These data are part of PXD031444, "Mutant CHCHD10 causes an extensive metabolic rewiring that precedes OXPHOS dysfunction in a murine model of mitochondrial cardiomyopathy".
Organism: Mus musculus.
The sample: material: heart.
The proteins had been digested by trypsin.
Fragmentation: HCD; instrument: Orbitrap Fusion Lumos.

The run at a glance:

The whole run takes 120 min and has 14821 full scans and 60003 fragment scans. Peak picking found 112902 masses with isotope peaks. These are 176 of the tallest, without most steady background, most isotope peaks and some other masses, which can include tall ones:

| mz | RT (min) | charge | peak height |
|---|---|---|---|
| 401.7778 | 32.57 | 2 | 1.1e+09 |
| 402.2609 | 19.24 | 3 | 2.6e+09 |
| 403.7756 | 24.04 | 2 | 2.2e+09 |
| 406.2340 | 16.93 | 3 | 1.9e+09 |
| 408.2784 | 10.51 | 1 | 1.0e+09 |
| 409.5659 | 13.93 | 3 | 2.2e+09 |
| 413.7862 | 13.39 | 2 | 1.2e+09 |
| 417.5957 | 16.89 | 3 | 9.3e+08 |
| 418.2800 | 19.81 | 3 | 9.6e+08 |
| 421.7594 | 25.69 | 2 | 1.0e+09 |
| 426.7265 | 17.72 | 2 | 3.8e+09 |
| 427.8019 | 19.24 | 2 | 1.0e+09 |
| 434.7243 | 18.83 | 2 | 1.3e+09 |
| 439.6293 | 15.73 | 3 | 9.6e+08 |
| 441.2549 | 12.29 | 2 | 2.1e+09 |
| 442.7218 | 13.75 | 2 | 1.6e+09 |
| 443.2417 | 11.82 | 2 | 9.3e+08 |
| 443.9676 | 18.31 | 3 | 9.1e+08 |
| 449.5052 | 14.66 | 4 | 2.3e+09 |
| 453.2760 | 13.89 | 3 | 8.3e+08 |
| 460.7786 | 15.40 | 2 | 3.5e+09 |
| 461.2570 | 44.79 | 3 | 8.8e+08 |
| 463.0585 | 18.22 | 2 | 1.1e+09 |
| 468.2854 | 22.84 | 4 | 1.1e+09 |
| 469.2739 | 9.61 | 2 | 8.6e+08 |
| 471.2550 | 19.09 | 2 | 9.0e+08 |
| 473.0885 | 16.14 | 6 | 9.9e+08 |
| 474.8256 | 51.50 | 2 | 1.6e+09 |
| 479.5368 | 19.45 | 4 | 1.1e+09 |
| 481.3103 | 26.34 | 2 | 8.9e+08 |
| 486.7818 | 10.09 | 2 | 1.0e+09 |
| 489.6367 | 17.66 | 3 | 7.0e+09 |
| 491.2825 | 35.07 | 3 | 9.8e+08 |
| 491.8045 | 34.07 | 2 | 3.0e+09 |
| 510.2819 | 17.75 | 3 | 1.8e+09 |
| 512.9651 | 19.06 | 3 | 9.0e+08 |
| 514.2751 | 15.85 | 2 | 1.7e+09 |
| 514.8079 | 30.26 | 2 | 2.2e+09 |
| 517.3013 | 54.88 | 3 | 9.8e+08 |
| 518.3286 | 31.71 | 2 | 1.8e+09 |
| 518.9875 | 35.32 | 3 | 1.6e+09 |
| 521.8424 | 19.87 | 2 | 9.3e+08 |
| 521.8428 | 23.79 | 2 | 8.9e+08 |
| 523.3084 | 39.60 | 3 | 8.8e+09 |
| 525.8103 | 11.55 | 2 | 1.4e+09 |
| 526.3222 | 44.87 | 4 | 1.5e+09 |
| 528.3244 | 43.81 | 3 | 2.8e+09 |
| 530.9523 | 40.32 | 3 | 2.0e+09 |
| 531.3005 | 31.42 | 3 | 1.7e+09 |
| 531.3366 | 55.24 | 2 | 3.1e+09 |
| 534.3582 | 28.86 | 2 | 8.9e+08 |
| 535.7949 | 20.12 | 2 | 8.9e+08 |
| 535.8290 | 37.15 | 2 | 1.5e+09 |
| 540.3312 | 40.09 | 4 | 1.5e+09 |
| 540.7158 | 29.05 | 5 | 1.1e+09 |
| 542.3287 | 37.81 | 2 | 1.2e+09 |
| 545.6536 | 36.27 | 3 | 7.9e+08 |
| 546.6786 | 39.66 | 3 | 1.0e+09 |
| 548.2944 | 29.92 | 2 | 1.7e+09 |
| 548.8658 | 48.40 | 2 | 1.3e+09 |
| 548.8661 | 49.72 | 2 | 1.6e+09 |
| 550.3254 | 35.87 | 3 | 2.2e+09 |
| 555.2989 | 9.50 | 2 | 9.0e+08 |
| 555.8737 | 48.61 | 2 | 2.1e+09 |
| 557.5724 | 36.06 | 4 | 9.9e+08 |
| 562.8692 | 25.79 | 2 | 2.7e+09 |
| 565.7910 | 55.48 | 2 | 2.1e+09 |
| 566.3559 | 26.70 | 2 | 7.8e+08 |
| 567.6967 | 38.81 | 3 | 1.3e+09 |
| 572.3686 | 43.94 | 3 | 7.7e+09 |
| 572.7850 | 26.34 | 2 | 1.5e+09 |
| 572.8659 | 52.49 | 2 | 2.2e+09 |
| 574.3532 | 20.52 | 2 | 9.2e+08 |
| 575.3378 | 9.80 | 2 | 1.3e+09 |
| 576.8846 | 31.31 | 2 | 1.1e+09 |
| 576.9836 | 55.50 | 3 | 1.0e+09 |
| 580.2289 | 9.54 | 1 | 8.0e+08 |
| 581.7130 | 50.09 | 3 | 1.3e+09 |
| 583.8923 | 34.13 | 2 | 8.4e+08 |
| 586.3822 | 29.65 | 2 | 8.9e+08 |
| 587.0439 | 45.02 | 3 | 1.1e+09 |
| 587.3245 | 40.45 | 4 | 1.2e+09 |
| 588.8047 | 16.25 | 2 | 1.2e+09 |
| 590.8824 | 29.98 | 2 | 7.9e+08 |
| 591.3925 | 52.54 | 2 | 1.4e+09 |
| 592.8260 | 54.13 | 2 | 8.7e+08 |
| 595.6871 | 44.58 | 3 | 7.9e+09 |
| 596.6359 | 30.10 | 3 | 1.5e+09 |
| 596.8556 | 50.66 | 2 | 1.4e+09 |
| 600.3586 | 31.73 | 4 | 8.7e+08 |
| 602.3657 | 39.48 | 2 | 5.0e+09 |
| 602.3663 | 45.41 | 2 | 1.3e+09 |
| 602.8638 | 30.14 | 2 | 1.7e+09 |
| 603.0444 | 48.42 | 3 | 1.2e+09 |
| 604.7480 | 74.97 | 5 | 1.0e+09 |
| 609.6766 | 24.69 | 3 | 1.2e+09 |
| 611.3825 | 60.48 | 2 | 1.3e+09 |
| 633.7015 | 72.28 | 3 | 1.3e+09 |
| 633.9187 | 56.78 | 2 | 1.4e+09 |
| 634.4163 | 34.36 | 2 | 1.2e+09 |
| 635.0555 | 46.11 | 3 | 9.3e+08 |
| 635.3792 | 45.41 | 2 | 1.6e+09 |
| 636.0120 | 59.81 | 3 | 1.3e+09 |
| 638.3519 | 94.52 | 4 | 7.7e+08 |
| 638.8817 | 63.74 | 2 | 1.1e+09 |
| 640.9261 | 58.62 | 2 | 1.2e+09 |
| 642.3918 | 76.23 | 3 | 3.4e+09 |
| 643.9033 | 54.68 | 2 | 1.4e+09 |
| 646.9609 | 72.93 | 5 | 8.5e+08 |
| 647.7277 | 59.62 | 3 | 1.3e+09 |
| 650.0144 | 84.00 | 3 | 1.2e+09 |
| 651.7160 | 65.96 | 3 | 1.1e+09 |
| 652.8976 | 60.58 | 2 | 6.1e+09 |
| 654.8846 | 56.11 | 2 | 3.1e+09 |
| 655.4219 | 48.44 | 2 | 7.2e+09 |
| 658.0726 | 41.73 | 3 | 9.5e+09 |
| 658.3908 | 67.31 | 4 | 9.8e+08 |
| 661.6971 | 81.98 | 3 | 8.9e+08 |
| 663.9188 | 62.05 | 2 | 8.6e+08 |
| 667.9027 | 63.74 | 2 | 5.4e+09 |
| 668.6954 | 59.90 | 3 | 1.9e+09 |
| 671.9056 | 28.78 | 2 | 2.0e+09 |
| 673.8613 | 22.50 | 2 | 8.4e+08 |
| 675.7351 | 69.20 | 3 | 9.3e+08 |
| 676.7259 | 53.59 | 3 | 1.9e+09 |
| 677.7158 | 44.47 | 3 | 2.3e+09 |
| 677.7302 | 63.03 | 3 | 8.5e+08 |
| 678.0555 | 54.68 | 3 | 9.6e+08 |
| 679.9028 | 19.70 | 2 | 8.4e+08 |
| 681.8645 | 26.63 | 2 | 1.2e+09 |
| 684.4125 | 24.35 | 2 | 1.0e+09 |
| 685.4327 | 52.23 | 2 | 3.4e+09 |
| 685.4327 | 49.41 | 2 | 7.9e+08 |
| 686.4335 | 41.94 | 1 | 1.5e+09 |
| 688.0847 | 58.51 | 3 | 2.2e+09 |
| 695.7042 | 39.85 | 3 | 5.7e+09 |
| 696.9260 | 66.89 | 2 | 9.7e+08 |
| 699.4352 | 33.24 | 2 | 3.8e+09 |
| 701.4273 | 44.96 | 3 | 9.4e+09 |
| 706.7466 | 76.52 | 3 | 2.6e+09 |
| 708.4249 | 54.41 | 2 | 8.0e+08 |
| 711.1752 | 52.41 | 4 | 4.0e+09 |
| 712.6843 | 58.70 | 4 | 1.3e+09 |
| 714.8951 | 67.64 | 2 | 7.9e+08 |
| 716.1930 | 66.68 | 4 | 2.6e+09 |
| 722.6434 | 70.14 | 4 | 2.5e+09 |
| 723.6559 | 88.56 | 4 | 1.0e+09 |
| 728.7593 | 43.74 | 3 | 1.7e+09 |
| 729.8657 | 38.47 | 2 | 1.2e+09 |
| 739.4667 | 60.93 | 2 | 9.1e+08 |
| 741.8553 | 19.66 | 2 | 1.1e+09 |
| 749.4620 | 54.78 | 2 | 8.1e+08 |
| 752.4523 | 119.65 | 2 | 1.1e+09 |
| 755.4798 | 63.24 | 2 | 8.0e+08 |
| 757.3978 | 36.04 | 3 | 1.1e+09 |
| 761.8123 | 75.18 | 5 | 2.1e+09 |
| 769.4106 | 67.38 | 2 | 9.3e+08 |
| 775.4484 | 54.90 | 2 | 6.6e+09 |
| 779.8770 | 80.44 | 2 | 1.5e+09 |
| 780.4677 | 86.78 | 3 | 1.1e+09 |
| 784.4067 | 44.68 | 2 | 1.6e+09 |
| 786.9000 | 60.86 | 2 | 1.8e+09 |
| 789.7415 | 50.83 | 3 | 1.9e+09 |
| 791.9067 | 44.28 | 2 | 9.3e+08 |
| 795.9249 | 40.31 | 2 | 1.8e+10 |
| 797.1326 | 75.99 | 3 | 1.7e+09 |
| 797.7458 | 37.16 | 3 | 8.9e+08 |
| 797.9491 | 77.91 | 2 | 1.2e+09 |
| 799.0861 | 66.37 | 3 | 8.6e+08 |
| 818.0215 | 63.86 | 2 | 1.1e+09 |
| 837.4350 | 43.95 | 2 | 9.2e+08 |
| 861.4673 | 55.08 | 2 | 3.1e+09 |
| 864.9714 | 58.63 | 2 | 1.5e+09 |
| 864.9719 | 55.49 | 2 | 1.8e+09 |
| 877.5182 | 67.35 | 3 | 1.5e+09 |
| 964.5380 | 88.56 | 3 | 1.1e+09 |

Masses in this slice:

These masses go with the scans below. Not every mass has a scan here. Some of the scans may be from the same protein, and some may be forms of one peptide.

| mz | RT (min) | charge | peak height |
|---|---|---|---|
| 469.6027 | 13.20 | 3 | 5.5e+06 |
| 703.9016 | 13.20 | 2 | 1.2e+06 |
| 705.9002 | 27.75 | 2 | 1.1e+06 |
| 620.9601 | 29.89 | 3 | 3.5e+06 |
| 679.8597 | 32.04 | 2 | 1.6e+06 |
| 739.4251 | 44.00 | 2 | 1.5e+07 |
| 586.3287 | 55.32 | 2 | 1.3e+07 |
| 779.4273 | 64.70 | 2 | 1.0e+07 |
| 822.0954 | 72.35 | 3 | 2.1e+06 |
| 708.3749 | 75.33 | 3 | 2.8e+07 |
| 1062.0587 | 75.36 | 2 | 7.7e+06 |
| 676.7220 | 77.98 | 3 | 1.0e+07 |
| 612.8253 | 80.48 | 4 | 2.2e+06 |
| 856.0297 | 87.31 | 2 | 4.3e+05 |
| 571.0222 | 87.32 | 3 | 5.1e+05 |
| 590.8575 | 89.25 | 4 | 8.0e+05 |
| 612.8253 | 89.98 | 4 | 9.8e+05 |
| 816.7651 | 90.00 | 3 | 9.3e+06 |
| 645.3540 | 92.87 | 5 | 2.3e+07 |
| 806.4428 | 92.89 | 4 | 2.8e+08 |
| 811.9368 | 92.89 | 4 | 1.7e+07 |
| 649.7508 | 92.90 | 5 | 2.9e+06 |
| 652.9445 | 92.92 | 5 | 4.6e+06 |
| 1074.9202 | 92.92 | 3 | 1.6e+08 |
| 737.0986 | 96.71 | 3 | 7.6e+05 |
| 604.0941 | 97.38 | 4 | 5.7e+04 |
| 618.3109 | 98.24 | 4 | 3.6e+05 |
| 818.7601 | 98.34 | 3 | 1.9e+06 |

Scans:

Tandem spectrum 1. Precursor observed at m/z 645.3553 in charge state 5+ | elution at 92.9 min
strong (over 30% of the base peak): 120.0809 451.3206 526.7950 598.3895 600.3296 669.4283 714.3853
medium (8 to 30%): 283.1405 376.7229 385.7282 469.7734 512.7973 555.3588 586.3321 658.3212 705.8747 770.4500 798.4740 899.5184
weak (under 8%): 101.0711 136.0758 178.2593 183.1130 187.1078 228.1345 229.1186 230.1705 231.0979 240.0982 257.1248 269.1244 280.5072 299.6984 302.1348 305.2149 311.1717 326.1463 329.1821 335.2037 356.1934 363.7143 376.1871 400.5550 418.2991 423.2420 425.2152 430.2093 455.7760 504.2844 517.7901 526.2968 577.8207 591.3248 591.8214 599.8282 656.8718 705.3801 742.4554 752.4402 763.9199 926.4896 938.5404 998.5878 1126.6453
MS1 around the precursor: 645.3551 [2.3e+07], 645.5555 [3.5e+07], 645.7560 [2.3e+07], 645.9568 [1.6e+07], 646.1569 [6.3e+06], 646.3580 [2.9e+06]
Proposed peptide: [+304.2071]-LHGGTPANFLDVGGGATVQQVTEAFK[+304.2071] (99%)
Protein: Succinate--CoA ligase [ADP-forming] subunit beta, mitochondrial (Sucla2, Q9Z2I9)
Marked peaks: Q immonium (101.07), F immonium (120.08), internal VQ (228.13), internal LD (229.12), internal TE (231.10), internal QQ (257.12), internal PAN (283.14), y2++ (299.70), internal TEA (302.13), tag ion (305.21), internal TVQ-H2O (311.17), internal TVQ (329.18), b4++ (335.20), internal VQQ (356.19), internal FLD (376.19), b5-H2O++ (376.72), b5++ (385.73), b1+ (418.30), internal PANF (430.21), y1+ (451.32), b7++ (469.77), b8-H2O++ (517.79), b8++ (526.80), b2+ (555.36), b9-H2O++ (591.32), b9-NH3++ (591.82), y2+ (598.39), b9++ (600.33), b10++ (656.87), internal PANFLD (658.32), y3+ (669.43), b11-H2O++ (705.38), b11-NH3++ (705.87), b11++ (714.39), a5+ (742.46), b5-H2O+ (752.44), b12++ (763.92), b5+ (770.45), y4+ (798.47), y5+ (899.52), b17-H2O++ (926.49), b7+ (938.54), y6+ (998.59), y7+ (1126.65)

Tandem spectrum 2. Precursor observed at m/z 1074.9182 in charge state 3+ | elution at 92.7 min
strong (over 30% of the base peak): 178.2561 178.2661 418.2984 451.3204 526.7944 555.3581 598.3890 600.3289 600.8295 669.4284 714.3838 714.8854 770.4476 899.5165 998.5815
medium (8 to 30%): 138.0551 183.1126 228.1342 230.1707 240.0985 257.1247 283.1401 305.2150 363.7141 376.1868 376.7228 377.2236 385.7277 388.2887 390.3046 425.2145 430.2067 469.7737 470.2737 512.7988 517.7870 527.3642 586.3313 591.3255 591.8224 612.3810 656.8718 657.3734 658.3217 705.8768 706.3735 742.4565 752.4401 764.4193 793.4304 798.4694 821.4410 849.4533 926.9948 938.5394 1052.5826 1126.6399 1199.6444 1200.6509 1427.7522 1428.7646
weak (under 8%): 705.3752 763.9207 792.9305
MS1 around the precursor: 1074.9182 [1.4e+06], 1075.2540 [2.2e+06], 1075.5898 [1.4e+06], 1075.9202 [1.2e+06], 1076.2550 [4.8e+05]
The same neutral mass as scan 1, at another charge and at about the same time. The peaks in common include scan 1's b12++, y1+, y2+, y3+, y4+, y5+, y6+ and y7+.
Proposed peptide: [+304.2071]-LHGGTPANFLDVGGGATVQQVTEAFK[+304.2071] (99%)
Protein: Succinate--CoA ligase [ADP-forming] subunit beta, mitochondrial (Sucla2, Q9Z2I9)
Marked peaks: internal VQ (228.13), internal QQ (257.12), internal PAN (283.14), tag ion (305.22), internal FLD (376.19), b5-H2O++ (376.72), b5++ (385.73), a1+ (390.30), b1+ (418.30), internal PANF (430.21), y1+ (451.32), b7++ (469.77), b7++ M+1 (470.27), b8-H2O++ (517.79), b8++ (526.79), a2+ (527.36), b2+ (555.36), b9-H2O++ (591.33), y2+ (598.39), b9++ (600.33), b9++ M+1 (600.83), b3+ (612.38), b10++ (656.87), b10++ M+1 (657.37), internal PANFLD (658.32), y3+ (669.43), b11-H2O++ (705.38), b11-NH3++ (705.88), b11-NH3++ M+1 (706.37), b11++ (714.38), b11++ M+1 (714.89), a5+ (742.46), b5-H2O+ (752.44), b12++ (763.92), b5+ (770.45), y4+ (798.47), b15++ (849.45), y5+ (899.52), b7+ (938.54), y6+ (998.58), b8+ (1052.58), y7+ (1126.64), b9+ (1199.64), b9+ M+1 (1200.65), b11+ (1427.75), b11+ M+1 (1428.76)

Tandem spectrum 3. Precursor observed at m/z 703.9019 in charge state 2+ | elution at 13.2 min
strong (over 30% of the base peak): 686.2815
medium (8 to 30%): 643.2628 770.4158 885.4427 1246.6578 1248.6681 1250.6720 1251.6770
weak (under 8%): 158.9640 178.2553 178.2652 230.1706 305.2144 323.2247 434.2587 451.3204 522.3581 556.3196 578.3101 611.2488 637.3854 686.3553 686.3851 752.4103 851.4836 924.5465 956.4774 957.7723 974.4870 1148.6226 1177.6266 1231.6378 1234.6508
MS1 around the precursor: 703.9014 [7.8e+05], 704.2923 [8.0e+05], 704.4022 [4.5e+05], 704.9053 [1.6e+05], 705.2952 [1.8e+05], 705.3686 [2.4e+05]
Proposed peptide: LQGTRVDDAK[+304.2071] (99%)
Protein: Succinate--CoA ligase [ADP-forming] subunit beta, mitochondrial (Sucla2, Q9Z2I9)
Marked peaks: tag ion (305.21), y1+ (451.32), y2+ (522.36), b5+ (556.32), y3+ (637.39), y4+ (752.41), b7+ (770.42), y5+ (851.48), b8+ (885.44), b9+ (956.48), y8-NH3+ (1148.62)

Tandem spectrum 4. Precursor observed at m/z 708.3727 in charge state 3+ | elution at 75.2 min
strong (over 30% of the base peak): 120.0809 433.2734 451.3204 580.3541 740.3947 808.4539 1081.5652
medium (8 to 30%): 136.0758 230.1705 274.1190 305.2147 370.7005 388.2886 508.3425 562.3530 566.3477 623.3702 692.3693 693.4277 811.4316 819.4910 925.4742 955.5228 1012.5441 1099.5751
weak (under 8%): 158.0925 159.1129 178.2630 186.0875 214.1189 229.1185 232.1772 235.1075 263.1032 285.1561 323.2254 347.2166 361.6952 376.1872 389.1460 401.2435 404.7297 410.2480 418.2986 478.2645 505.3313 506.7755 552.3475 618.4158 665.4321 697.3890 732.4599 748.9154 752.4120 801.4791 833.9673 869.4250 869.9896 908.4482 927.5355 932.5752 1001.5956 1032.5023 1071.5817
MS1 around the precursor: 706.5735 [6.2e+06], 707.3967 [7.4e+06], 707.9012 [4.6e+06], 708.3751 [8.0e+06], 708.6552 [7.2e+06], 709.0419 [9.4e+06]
Proposed peptide: [+304.2071]-QFLDFGSVNAC[+57.0215]EK[+304.2071] (99%)
Protein: [Pyruvate dehydrogenase (acetyl-transferring)] kinase isozyme 1, mitochondrial (Pdk1, Q8BFP9)
Marked peaks: F immonium (120.08), internal NA-CO (158.09), internal NA (186.09), internal VN (214.12), internal LD (229.12), internal DF-CO (235.11), internal DF (263.10), internal VNA (285.16), tag ion (305.21), y3-H2O++ (361.70), y3++ (370.70), internal FLD (376.19), b1+ (433.27), y1+ (451.32), a2+ (552.35), y2-H2O+ (562.35), a3+ (665.43), b3+ (693.43), y3+ (740.39), b4+ (808.45), y4+ (811.43), y5-NH3+ (908.45), y5+ (925.47), b5+ (955.52), b6+ (1012.54), a7+ (1071.58), b7-H2O+ (1081.57), b7+ (1099.58)
Probably mixed in: [+304.2071]-ISLNSLC[+57.0215]YGDMDK[+304.2071], charge 3, m/z 708.71; its peaks: b2+ (505.33), y2+ (566.35), b3+ (618.42), y3+ (697.39), b4+ (732.46), b5+ (819.49), b6+ (932.58), y6+ (1032.50)

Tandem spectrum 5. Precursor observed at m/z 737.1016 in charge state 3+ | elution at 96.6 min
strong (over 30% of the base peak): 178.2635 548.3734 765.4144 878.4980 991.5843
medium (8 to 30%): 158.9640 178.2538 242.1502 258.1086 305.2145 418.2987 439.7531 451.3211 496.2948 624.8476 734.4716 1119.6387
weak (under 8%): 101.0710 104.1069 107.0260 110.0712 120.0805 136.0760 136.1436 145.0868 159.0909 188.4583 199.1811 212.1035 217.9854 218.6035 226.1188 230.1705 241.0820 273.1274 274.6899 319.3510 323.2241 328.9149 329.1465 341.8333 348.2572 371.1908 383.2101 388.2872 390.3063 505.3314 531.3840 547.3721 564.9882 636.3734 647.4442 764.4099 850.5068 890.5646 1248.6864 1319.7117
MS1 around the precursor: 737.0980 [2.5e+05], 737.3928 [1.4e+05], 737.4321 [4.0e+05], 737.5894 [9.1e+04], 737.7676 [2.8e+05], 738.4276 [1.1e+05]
Proposed peptide: [+304.2071]-LSMELLQEAGVSVPK[+304.2071] (99%)
Protein: Succinate--CoA ligase [ADP-forming] subunit beta, mitochondrial (Sucla2, Q9Z2I9)
Marked peaks: Q immonium (101.07), internal LQ (242.15), internal QE (258.11), y2++ (274.69), tag ion (305.21), internal QEA (329.15), internal LQE (371.19), a1+ (390.31), b1+ (418.30), y1+ (451.32), b2+ (505.33), y2+ (548.37), b3+ (636.37), y3+ (647.44), y4+ (734.47), b4+ (765.41), a5+ (850.51), b5+ (878.50), y6+ (890.56), b6+ (991.58), b7+ (1119.64), b8+ (1248.69), b9+ (1319.71)

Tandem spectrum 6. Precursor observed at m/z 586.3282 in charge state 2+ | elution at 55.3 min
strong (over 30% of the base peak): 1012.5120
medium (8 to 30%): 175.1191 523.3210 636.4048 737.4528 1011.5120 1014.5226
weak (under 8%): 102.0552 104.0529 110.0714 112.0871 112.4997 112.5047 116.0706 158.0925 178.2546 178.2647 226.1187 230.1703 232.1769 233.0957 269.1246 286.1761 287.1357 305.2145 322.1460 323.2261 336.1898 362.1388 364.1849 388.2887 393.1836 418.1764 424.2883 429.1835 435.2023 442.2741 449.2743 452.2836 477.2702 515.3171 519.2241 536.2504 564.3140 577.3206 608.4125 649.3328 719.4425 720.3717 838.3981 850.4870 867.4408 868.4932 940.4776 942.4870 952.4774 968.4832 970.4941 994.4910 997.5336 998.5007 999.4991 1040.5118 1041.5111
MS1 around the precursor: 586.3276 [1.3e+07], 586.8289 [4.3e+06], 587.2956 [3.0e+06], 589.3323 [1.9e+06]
Proposed peptide: [+304.2071]-FAITMER (99%)
Protein: Succinate--CoA ligase [ADP-forming] subunit beta, mitochondrial (Sucla2, Q9Z2I9)
Marked peaks: E immonium (102.06), M immonium (104.05), R-NH3 immonium (112.09), y1-NH3+ (158.09), y1+ (175.12), internal AIT (286.18), y2-NH3+ (287.14), tag ion (305.21), internal TME (362.14), y3-NH3+ (418.18), a1+ (424.29), y3+ (435.20), b1+ (452.28), y4-NH3+ (519.22), b2+ (523.32), y4+ (536.25), precursor-H2O++ (577.32), a3+ (608.41), b3+ (636.40), y5+ (649.33), b4-H2O+ (719.44), y6+ (720.37), b4+ (737.45), b5-H2O+ (850.49), b5+ (868.49), b6+ (997.53)

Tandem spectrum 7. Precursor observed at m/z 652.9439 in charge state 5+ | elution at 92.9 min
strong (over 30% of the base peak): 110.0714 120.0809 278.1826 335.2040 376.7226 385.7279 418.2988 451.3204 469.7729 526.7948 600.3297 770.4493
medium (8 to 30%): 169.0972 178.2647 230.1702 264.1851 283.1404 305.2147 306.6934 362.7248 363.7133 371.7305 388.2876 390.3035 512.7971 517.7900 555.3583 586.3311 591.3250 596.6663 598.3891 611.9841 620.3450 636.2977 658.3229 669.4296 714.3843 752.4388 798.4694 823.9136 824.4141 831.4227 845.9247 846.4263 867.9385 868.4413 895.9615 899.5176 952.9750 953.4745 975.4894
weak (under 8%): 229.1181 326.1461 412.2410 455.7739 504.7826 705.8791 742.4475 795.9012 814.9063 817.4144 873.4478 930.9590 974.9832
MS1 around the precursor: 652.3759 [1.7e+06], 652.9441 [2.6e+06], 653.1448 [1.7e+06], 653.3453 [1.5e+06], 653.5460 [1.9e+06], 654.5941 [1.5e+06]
Proposed peptide: no confident match

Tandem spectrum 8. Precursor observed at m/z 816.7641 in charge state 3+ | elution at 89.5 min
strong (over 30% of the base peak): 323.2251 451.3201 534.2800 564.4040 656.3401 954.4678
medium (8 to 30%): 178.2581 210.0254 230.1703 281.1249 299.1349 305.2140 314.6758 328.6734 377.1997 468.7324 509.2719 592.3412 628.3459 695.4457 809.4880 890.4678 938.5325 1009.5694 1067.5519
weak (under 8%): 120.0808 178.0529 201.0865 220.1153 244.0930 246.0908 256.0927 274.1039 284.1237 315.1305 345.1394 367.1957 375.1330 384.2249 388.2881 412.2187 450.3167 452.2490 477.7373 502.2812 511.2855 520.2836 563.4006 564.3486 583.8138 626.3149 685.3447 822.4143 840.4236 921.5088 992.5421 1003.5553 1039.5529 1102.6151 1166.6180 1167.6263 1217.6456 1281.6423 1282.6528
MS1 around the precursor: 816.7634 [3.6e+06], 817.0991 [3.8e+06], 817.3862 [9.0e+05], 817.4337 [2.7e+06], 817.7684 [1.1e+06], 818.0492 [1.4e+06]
Proposed peptide: [+304.2071]-M[+15.9949]GFPSNIVDSAAENMIK[+304.2071] (99%)
Protein: Succinate--CoA ligase [ADP-forming] subunit beta, mitochondrial (Sucla2, Q9Z2I9)
Marked peaks: F immonium (120.08), internal AE (201.09), internal EN (244.09), internal NM (246.09), internal DSA-H2O (256.09), internal DSA (274.10), internal PSN-H2O (281.12), internal PSN (299.13), tag ion (305.21), internal AEN (315.13), internal DSAA (345.14), internal ENM (375.13), internal PSNI (412.22), y1+ (451.32), b1+ (452.25), b2+ (509.27), internal PSNIV (511.29), y2+ (564.40), b3-CH4SO+ (592.34), internal PSNIVD (626.31), a3+ (628.35), b3+ (656.34), y3+ (695.45), y4+ (809.49), b5-H2O+ (822.41), b5+ (840.42), b6-CH4SO+ (890.47), y5-NH3+ (921.51), y5+ (938.53), b6+ (954.47), y6-NH3+ (992.54), b7-CH4SO+ (1003.56), y6+ (1009.57), a7+ (1039.55), b7+ (1067.55), b8-CH4SO+ (1102.62), b8+ (1166.62), y8+ (1167.63), b9-CH4SO+ (1217.65), b9+ (1281.64), y9+ (1282.65)

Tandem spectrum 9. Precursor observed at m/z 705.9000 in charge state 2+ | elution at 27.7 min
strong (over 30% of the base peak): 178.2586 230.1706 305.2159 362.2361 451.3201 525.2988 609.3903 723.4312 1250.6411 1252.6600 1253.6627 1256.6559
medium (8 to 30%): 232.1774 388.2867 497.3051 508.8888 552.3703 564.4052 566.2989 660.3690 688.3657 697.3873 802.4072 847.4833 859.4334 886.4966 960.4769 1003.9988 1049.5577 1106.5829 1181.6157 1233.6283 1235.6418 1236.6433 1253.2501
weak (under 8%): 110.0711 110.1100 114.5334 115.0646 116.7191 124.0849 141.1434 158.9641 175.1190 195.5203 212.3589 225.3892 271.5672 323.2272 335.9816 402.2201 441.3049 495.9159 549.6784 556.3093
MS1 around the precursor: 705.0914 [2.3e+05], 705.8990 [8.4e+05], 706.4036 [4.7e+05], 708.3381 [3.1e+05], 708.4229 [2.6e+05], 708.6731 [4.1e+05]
Proposed peptide: [+304.2071]-GYYNGTK[+304.2071] (99%)
Protein: Peptidyl-prolyl cis-trans isomerase-like 1 (Ppil1, Q9D0W5)
Marked peaks: tag ion (305.22), b1+ (362.24), y1+ (451.32), a2+ (497.31), b2+ (525.30), y2+ (552.37), y3+ (609.39), a3+ (660.37), b3+ (688.37), precursor-NH3++ (697.39), y4+ (723.43), b4+ (802.41), b5+ (859.43), y5+ (886.50), b6+ (960.48), y6+ (1049.56)

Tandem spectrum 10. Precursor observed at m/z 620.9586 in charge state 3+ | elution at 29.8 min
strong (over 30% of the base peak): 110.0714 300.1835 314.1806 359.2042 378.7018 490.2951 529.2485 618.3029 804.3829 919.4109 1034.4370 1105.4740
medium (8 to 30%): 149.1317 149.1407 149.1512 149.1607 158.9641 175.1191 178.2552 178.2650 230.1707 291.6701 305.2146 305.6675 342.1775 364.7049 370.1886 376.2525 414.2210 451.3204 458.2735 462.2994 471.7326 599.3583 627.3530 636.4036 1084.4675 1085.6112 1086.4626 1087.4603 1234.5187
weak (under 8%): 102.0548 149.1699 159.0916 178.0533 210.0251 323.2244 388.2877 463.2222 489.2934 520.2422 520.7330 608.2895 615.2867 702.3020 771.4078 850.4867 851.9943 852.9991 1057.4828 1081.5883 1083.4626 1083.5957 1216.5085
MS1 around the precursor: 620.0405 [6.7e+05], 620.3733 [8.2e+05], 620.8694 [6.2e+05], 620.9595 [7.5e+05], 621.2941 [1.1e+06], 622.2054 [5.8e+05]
Proposed peptide: [+304.2071]-ANHEADDWC[+57.0215]VPSR (99%)
Protein: [Pyruvate dehydrogenase (acetyl-transferring)] kinase isozyme 1, mitochondrial (Pdk1, Q8BFP9)
Marked peaks: E immonium (102.05), H immonium (110.07), W immonium (159.09), y1+ (175.12), tag ion (305.21), b3-NH3++ (305.67), b3++ (314.18), y3-NH3+ (342.18), y3+ (359.20), b4-NH3++ (370.19), b1+ (376.25), b4++ (378.70), b5++ (414.22), y4+ (458.27), a2+ (462.30), b6-NH3++ (463.22), b6++ (471.73), b2+ (490.30), b7-H2O++ (520.24), b7-NH3++ (520.73), b7++ (529.25), a3+ (599.36), precursor-NH3+++ (615.29), y5+ (618.30), b3+ (627.35), b9++ (702.30), y6+ (804.38), y7+ (919.41), y8+ (1034.44), b7+ (1057.48), y9-H2O+ (1087.46), y9+ (1105.47), y10-H2O+ (1216.51), y10+ (1234.52)

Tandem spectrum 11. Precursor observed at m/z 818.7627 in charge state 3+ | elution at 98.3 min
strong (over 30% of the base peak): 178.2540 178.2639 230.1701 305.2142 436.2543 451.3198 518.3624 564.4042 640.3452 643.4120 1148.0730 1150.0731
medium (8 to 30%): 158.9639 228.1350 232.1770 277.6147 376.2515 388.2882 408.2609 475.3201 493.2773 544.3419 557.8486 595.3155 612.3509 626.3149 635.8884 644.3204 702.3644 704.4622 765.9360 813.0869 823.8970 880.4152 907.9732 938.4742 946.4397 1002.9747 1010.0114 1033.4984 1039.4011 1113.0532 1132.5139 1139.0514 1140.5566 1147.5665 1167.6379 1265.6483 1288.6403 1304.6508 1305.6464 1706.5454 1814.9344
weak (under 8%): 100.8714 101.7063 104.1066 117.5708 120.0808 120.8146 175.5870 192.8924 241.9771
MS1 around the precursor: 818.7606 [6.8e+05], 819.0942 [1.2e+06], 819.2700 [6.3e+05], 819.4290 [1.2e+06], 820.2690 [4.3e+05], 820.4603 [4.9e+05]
Proposed peptide: [+304.2071]-MGFPSNIVDSAAENMIK[+304.2071] plus a sodium ion in place of a proton (+21.982 Da), site not determined (90%)
Protein: Succinate--CoA ligase [ADP-forming] subunit beta, mitochondrial (Sucla2, Q9Z2I9)
Marked peaks: F immonium (120.08), tag ion (305.21), a1+ (408.26), b1+ (436.25), y1+ (451.32), b2+ (493.28), y2+ (564.40), y8++ (595.32), a3+ (612.35), internal PSNIVD (626.31), b3+ (640.35), y9-NH3++ (644.32), y10++ (702.36), precursor-NH3+++ (813.09), y14++ (907.97), b6+ (938.47), y16++ (1010.01), b9+ (1265.65), y9+ (1304.65), y9+ M+1 (1305.65), y14+ (1814.93)

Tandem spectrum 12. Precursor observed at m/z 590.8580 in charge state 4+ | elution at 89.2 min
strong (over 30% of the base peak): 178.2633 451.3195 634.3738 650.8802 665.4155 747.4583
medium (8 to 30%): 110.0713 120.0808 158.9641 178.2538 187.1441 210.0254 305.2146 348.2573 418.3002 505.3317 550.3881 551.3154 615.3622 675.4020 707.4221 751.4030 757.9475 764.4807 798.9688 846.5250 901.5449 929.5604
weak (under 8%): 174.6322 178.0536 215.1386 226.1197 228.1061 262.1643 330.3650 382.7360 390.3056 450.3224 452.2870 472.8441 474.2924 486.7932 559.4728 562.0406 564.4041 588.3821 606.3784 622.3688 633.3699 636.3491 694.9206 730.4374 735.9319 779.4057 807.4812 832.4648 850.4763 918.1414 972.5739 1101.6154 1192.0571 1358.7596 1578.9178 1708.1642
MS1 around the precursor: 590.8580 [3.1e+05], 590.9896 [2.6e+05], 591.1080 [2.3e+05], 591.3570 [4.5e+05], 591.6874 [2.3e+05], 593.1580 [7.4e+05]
Proposed peptide: LSEIVTLAK[+304.2071]EAHVDVK[+304.2071] (90%)
Protein: Succinate--CoA ligase [ADP-forming] subunit beta, mitochondrial (Sucla2, Q9Z2I9)
Marked peaks: H immonium (110.07), tag ion (305.21), y1+ (451.32), y6++ (486.79), y2+ (550.39), y7++ (551.32), y3+ (665.42), b10++ (694.92), b11++ (730.44), y4-NH3+ (747.46), y4+ (764.48), b12++ (798.97), y5+ (901.54), y6+ (972.57), y7+ (1101.62), b12-H2O+ (1578.92)

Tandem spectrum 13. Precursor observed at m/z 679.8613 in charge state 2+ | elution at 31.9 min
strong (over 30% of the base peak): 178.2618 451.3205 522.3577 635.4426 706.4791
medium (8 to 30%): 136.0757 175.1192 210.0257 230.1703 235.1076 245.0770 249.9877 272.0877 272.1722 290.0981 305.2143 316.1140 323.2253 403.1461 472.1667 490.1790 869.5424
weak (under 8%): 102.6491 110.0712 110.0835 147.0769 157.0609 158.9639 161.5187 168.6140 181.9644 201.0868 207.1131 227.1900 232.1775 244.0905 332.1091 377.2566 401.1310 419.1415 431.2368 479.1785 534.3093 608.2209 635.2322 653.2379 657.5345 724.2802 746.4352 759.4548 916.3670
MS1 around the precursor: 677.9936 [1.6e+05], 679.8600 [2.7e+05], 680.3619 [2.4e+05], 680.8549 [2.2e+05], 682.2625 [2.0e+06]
Proposed peptide: SSDEAYAIAK[+304.2071] (99%)
Protein: Succinate--CoA ligase [ADP-forming] subunit beta, mitochondrial (Sucla2, Q9Z2I9)
Marked peaks: Y immonium (136.08), a2+ (147.08), b2-H2O+ (157.06), internal EA (201.09), internal AY-CO (207.11), internal AY (235.11), internal DE (245.08), b3-H2O+ (272.09), b3+ (290.10), tag ion (305.21), internal DEA (316.11), internal SDE (332.11), b4-H2O+ (401.13), internal SDEA (403.15), b4+ (419.14), y1+ (451.32), b5-H2O+ (472.17), internal DEAY (479.18), b5+ (490.18), y2+ (522.36), b6-H2O+ (635.23), y3+ (635.44), b6+ (653.24), y4+ (706.48), b7+ (724.28), y5+ (869.54)

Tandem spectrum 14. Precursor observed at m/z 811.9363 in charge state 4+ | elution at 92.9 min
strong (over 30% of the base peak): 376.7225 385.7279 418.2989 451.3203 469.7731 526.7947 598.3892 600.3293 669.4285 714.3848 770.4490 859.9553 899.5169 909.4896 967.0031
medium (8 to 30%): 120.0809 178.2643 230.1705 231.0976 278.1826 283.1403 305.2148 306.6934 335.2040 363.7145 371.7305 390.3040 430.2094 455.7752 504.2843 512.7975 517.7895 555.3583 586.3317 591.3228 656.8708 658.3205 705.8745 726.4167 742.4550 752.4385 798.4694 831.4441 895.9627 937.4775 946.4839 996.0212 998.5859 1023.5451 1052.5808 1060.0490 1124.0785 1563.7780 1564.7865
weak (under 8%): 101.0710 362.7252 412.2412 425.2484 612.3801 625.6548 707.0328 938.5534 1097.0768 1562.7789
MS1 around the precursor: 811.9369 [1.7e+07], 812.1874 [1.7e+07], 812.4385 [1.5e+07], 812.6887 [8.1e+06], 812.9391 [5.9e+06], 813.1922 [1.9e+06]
Proposed peptide: no peptide assigned

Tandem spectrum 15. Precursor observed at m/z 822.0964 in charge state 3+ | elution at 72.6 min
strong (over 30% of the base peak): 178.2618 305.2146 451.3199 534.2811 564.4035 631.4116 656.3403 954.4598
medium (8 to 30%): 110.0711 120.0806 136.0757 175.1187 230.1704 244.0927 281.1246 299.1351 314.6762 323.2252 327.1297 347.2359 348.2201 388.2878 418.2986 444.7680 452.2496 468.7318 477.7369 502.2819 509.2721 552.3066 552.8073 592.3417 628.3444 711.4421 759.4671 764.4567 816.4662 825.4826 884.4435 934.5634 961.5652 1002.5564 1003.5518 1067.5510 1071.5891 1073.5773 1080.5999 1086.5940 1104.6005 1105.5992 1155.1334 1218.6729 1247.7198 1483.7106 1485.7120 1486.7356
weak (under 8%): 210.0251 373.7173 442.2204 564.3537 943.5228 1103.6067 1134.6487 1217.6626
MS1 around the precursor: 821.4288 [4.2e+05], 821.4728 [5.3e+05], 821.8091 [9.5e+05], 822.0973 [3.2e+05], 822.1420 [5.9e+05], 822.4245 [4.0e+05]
Compared with scan 8, this peptide measures about 16.00 Da heavier. Shared peaks include that scan's b1+, b2+, b3+, b6+, b7+, y1+ and y2+. Shifted by that mass: that scan's y3+ to 711.44, y4+ to 825.48.
Proposed peptide: [+304.2071]-M[+15.9949]GFPSNIVDSAAENM[+15.9949]IK[+304.2071] (99%)
Protein: Succinate--CoA ligase [ADP-forming] subunit beta, mitochondrial (Sucla2, Q9Z2I9)
Marked peaks: F immonium (120.08), internal PSN-H2O (281.12), internal PSN (299.14), tag ion (305.21), y1+ (451.32), b1+ (452.25), b2+ (509.27), y2+ (564.40), b3-CH4SO+ (592.34), a3+ (628.34), b3+ (656.34), y3+ (711.44), y4+ (825.48), b6+ (954.46), y6-CH4SO+ (961.57), b7-CH4SO+ (1003.55), b7+ (1067.55)

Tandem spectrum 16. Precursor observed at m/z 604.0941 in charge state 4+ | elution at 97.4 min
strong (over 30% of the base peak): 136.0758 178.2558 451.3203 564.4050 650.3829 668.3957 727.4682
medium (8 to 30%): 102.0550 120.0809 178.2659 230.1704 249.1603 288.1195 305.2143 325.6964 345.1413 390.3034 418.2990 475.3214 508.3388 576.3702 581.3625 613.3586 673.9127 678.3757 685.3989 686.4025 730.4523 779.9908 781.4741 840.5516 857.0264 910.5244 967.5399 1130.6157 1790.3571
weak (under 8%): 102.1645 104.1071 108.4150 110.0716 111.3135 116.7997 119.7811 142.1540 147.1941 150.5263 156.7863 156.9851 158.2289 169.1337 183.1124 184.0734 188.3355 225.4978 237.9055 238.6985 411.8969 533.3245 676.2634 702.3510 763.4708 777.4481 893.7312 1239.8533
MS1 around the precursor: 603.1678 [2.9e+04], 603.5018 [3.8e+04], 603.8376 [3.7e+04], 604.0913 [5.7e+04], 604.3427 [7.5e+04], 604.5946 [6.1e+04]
Proposed peptide: [+304.2071]-LYSLEGYGTDAVIYIK[+304.2071] (99%)
Protein: [Pyruvate dehydrogenase (acetyl-transferring)] kinase isozyme 1, mitochondrial (Pdk1, Q8BFP9)
Marked peaks: E immonium (102.06), Y immonium (136.08), internal TDA (288.12), tag ion (305.21), internal GTDA (345.14), a1+ (390.30), b1+ (418.30), y1+ (451.32), y2+ (564.41), b2+ (581.36), b3-H2O+ (650.38), b3+ (668.40), y3+ (727.47), b4-H2O+ (763.47), b4+ (781.47), y4+ (840.55), b5+ (910.52), b6+ (967.54), b7+ (1130.62)

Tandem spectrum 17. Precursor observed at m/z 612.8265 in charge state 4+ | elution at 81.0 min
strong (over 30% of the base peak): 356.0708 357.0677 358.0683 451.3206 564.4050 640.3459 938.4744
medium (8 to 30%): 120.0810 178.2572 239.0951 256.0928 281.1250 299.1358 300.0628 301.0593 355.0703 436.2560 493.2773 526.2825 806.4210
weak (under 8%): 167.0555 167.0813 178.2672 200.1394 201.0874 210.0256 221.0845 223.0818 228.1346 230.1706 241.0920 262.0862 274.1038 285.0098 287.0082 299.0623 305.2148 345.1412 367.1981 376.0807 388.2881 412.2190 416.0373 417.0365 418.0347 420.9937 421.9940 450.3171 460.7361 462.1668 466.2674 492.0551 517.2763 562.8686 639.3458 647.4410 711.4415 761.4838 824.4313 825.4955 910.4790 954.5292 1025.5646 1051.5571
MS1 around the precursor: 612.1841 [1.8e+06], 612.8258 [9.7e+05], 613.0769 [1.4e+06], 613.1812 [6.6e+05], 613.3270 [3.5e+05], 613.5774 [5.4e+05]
Against scan 15, this peptide measures about 15.99 Da lighter. The peaks in common include scan 15's y1+, y2+ and y3+. Shifted by that mass: scan 15's b1+ to 436.26, b2+ to 493.28, b3+ to 640.35, b6+ to 938.47, b7+ to 1051.56.
Proposed peptide: [+304.2071]-MGFPSNIVDSAAENM[+15.9949]IK[+304.2071] (99%)
Protein: Succinate--CoA ligase [ADP-forming] subunit beta, mitochondrial (Sucla2, Q9Z2I9)
Marked peaks: F immonium (120.08), internal NI-CO (200.14), internal AE (201.09), internal NI (228.13), internal DSA-H2O (256.09), internal NM[+15.9949] (262.09), internal DSA (274.10), internal PSN-H2O (281.13), internal PSN (299.14), tag ion (305.21), internal DSAA (345.14), internal PSNI (412.22), b1+ (436.26), y1+ (451.32), internal AENM[+15.9949] (462.17), b2+ (493.28), y2+ (564.41), b3+ (640.35), y3-CH4SO+ (647.44), y3+ (711.44), y4-CH4SO+ (761.48), b5-H2O+ (806.42), b5+ (824.43), a6+ (910.48), b6+ (938.47), y5+ (954.53), y6+ (1025.56), b7+ (1051.56)

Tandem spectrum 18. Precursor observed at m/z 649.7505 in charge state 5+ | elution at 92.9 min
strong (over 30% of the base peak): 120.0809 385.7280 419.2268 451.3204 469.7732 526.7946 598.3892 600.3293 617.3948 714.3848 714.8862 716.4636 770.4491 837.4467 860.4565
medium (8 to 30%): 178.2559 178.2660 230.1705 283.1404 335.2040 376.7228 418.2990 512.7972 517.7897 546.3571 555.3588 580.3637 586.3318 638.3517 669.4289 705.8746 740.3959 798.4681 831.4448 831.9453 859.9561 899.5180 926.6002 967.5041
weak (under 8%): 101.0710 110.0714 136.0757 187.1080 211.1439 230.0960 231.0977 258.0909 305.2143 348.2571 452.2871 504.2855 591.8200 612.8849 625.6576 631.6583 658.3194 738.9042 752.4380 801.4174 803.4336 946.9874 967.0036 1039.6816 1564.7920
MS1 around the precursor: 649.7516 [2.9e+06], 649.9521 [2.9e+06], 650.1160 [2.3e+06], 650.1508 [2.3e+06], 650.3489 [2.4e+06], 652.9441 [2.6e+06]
Proposed peptide: not identified

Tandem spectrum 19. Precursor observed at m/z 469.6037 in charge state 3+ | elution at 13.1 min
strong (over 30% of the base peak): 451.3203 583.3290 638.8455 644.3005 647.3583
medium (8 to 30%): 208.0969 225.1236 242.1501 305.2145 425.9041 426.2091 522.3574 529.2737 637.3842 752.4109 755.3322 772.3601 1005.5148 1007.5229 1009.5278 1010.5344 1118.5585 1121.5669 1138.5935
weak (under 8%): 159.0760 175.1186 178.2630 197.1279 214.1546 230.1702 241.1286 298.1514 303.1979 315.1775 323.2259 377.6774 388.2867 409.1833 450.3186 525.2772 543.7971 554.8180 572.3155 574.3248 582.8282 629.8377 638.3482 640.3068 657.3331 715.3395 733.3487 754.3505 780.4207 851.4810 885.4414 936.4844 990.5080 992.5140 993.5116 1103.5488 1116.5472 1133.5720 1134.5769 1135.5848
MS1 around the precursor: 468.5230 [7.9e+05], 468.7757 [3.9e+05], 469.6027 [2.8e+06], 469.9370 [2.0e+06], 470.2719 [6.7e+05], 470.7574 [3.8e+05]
The same neutral mass as scan 3, at another charge and at about the same time. Shared peaks include that scan's b8+, y1+, y2+, y3+, y4+ and y5+.
Proposed peptide: LQGTRVDDAK[+304.2071] (99%)
Protein: Succinate--CoA ligase [ADP-forming] subunit beta, mitochondrial (Sucla2, Q9Z2I9)
Marked peaks: internal GT (159.08), a2+ (214.15), b2-NH3+ (225.12), b2+ (242.15), tag ion (305.21), internal GTR (315.18), y1+ (451.32), y2+ (522.36), y7++ (554.82), y8-H2O++ (574.32), y8++ (583.33), y3+ (637.38), y9-H2O++ (638.35), y9-NH3++ (638.85), y9++ (647.36), y4+ (752.41), y5+ (851.48), b8+ (885.44)

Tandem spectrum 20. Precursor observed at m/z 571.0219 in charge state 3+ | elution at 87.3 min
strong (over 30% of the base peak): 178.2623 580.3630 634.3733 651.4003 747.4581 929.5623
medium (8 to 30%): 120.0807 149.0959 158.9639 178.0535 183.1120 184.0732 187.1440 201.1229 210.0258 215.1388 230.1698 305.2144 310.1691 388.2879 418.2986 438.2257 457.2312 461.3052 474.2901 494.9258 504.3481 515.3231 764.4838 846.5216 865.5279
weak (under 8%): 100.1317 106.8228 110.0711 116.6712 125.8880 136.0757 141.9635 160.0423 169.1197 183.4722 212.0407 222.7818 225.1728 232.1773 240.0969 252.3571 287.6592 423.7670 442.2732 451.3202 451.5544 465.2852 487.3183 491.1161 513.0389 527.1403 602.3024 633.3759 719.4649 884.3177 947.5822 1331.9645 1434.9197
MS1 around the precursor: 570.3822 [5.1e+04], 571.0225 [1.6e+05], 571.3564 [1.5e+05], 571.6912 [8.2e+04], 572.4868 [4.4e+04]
Proposed peptide: [+304.2071]-LSEIVTLAK[+304.2071]E (99%)
Protein: Succinate--CoA ligase [ADP-forming] subunit beta, mitochondrial (Sucla2, Q9Z2I9)
Marked peaks: internal VT-H2O (183.11), internal TL-CO (187.14), internal VT (201.12), internal TL (215.14), tag ion (305.21), b1+ (418.30), y6-NH3++ (474.29), b2-H2O+ (487.32), internal AK[+304.2071] (504.35), y2+ (580.36), b3+ (634.37), y3+ (651.40), a4+ (719.46), b4+ (747.46), y4+ (764.48), b5+ (846.52), y5+ (865.53), b6-H2O+ (929.56), b6+ (947.58)

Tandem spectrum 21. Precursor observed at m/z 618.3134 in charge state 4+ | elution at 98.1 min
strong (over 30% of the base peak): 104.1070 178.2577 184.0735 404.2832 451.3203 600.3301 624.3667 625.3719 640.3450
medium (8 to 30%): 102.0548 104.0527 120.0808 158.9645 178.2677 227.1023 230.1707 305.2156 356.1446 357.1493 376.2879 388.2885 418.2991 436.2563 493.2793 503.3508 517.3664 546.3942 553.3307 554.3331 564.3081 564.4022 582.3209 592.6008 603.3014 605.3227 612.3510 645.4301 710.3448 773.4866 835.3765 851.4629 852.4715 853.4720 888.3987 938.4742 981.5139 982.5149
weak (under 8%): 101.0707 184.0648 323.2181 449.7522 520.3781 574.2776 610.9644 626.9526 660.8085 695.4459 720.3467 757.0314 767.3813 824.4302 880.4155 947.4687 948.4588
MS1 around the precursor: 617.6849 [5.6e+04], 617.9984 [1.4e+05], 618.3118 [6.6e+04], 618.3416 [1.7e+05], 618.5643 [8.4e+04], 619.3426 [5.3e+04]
Against scan 11, this peptide measures about 15.96 Da heavier. Shared peaks include scan 11's b1+, b2+, b3+, b6+, y1+ and y2+. Moved by the same mass, divided by the ion's charge: scan 11's y8++ to 603.30, y10++ to 710.34.
Proposed peptide: [+304.2071]-MGFPSNIVDSAAENMIK[+304.2071], carrying a calcium ion in place of two protons (+37.947 Da) at an undetermined site (90%)
Protein: Succinate--CoA ligase [ADP-forming] subunit beta, mitochondrial (Sucla2, Q9Z2I9)
Marked peaks: M immonium (104.05), F immonium (120.08), tag ion (305.22), b1+ (436.26), y1+ (451.32), b2+ (493.28), y2-H2O+ (546.39), y2+ (564.40), y8++ (603.30), a3+ (612.35), b3+ (640.35), y9++ (660.81), y3+ (695.45), y10++ (710.34), b5+ (824.43), b6+ (938.47)

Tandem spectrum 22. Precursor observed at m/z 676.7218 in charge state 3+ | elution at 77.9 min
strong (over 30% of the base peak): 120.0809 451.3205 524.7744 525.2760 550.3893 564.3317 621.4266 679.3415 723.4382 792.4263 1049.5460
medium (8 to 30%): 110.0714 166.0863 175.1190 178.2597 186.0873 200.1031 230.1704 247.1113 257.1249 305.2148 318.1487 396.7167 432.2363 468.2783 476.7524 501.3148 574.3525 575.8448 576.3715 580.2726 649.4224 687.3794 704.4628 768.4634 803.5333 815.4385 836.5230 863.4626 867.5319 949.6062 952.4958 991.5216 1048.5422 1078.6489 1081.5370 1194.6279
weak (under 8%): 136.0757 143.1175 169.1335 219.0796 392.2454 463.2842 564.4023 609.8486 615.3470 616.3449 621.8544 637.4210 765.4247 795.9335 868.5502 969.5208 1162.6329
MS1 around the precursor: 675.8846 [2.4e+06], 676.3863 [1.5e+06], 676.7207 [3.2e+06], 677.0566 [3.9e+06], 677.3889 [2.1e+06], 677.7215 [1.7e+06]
Proposed peptide: [+304.2071]-C[+57.0215]DVIAQGIVM[+15.9949]AVK[+304.2071] (99%)
Protein: Succinate--CoA ligase [ADP-forming] subunit beta, mitochondrial (Sucla2, Q9Z2I9)
Marked peaks: internal AQG (257.12), tag ion (305.21), internal VM[+15.9949]A (318.15), y1+ (451.32), y2+ (550.39), b2+ (580.27), y3+ (621.43), b3+ (679.34), y4-CH4SO+ (704.46), y4+ (768.46), b4+ (792.43), y5-CH4SO+ (803.53), b5+ (863.46), y5+ (867.53), b6+ (991.52), b7+ (1048.54), b7+ M+1 (1049.55)

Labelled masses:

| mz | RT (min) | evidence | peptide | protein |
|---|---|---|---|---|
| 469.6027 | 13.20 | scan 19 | LQGTRVDDAK[+304.2071] | Sucla2 |
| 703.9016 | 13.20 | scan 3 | LQGTRVDDAK[+304.2071] | Sucla2 |
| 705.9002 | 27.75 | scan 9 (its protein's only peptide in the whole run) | [+304.2071]-GYYNGTK[+304.2071] | Ppil1 (rests on one peptide) |
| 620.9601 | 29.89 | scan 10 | [+304.2071]-ANHEADDWC[+57.0215]VPSR | Pdk1 |
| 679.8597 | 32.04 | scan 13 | SSDEAYAIAK[+304.2071] | Sucla2 |
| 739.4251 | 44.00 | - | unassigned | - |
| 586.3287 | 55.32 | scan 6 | [+304.2071]-FAITMER | Sucla2 |
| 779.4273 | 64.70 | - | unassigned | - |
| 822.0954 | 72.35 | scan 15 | [+304.2071]-M[+15.9949]GFPSNIVDSAAENM[+15.9949]IK[+304.2071] | Sucla2 |
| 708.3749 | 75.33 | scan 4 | [+304.2071]-QFLDFGSVNAC[+57.0215]EK[+304.2071] | Pdk1 |
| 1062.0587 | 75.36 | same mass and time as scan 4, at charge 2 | [+304.2071]-QFLDFGSVNAC[+57.0215]EK[+304.2071] | Pdk1 |
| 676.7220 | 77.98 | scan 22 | [+304.2071]-C[+57.0215]DVIAQGIVM[+15.9949]AVK[+304.2071] | Sucla2 |
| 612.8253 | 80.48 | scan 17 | [+304.2071]-MGFPSNIVDSAAENM[+15.9949]IK[+304.2071] | Sucla2 |
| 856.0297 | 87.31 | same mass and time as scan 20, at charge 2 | [+304.2071]-LSEIVTLAK[+304.2071]E | Sucla2 |
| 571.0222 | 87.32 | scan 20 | [+304.2071]-LSEIVTLAK[+304.2071]E | Sucla2 |
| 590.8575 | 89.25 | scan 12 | LSEIVTLAK[+304.2071]EAHVDVK[+304.2071] | Sucla2 |
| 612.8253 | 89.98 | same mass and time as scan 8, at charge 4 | [+304.2071]-M[+15.9949]GFPSNIVDSAAENMIK[+304.2071] | Sucla2 |
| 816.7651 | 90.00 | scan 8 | [+304.2071]-M[+15.9949]GFPSNIVDSAAENMIK[+304.2071] | Sucla2 |
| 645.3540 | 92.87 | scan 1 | [+304.2071]-LHGGTPANFLDVGGGATVQQVTEAFK[+304.2071] | Sucla2 |
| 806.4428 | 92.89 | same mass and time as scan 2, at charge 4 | [+304.2071]-LHGGTPANFLDVGGGATVQQVTEAFK[+304.2071] | Sucla2 |
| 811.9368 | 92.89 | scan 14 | unassigned | - |
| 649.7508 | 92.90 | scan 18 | unassigned | - |
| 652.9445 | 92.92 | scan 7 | unassigned | - |
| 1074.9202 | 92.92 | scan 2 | [+304.2071]-LHGGTPANFLDVGGGATVQQVTEAFK[+304.2071] | Sucla2 |
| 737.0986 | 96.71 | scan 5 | [+304.2071]-LSMELLQEAGVSVPK[+304.2071] | Sucla2 |
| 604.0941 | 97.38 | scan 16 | [+304.2071]-LYSLEGYGTDAVIYIK[+304.2071] | Pdk1 |
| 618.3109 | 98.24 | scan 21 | [+304.2071]-MGFPSNIVDSAAENMIK[+304.2071] plus a calcium ion in place of two protons (+37.947 Da), site not determined | Sucla2 |
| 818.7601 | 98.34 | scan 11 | [+304.2071]-MGFPSNIVDSAAENMIK[+304.2071] + a sodium ion in place of a proton (+21.982 Da) (site open) | Sucla2 |

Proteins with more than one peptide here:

- Scans 1, 2, 3, 5, 6, 8, 11, 12, 13, 15, 17, 19, 20, 21 and 22: 9 peptides of Succinate--CoA ligase [ADP-forming] subunit beta, mitochondrial (Sucla2, Q9Z2I9). These scans cover residues 59-73, 79-88, 169-175, 226-242, 337-362, 384-396, 408-417 and 443-458 of its 463 residues.
- Scans 4, 10 and 16: 3 peptides of [Pyruvate dehydrogenase (acetyl-transferring)] kinase isozyme 1, mitochondrial (Pdk1, Q8BFP9). These scans cover residues 61-73, 373-388 and 411-423 of its 434 residues.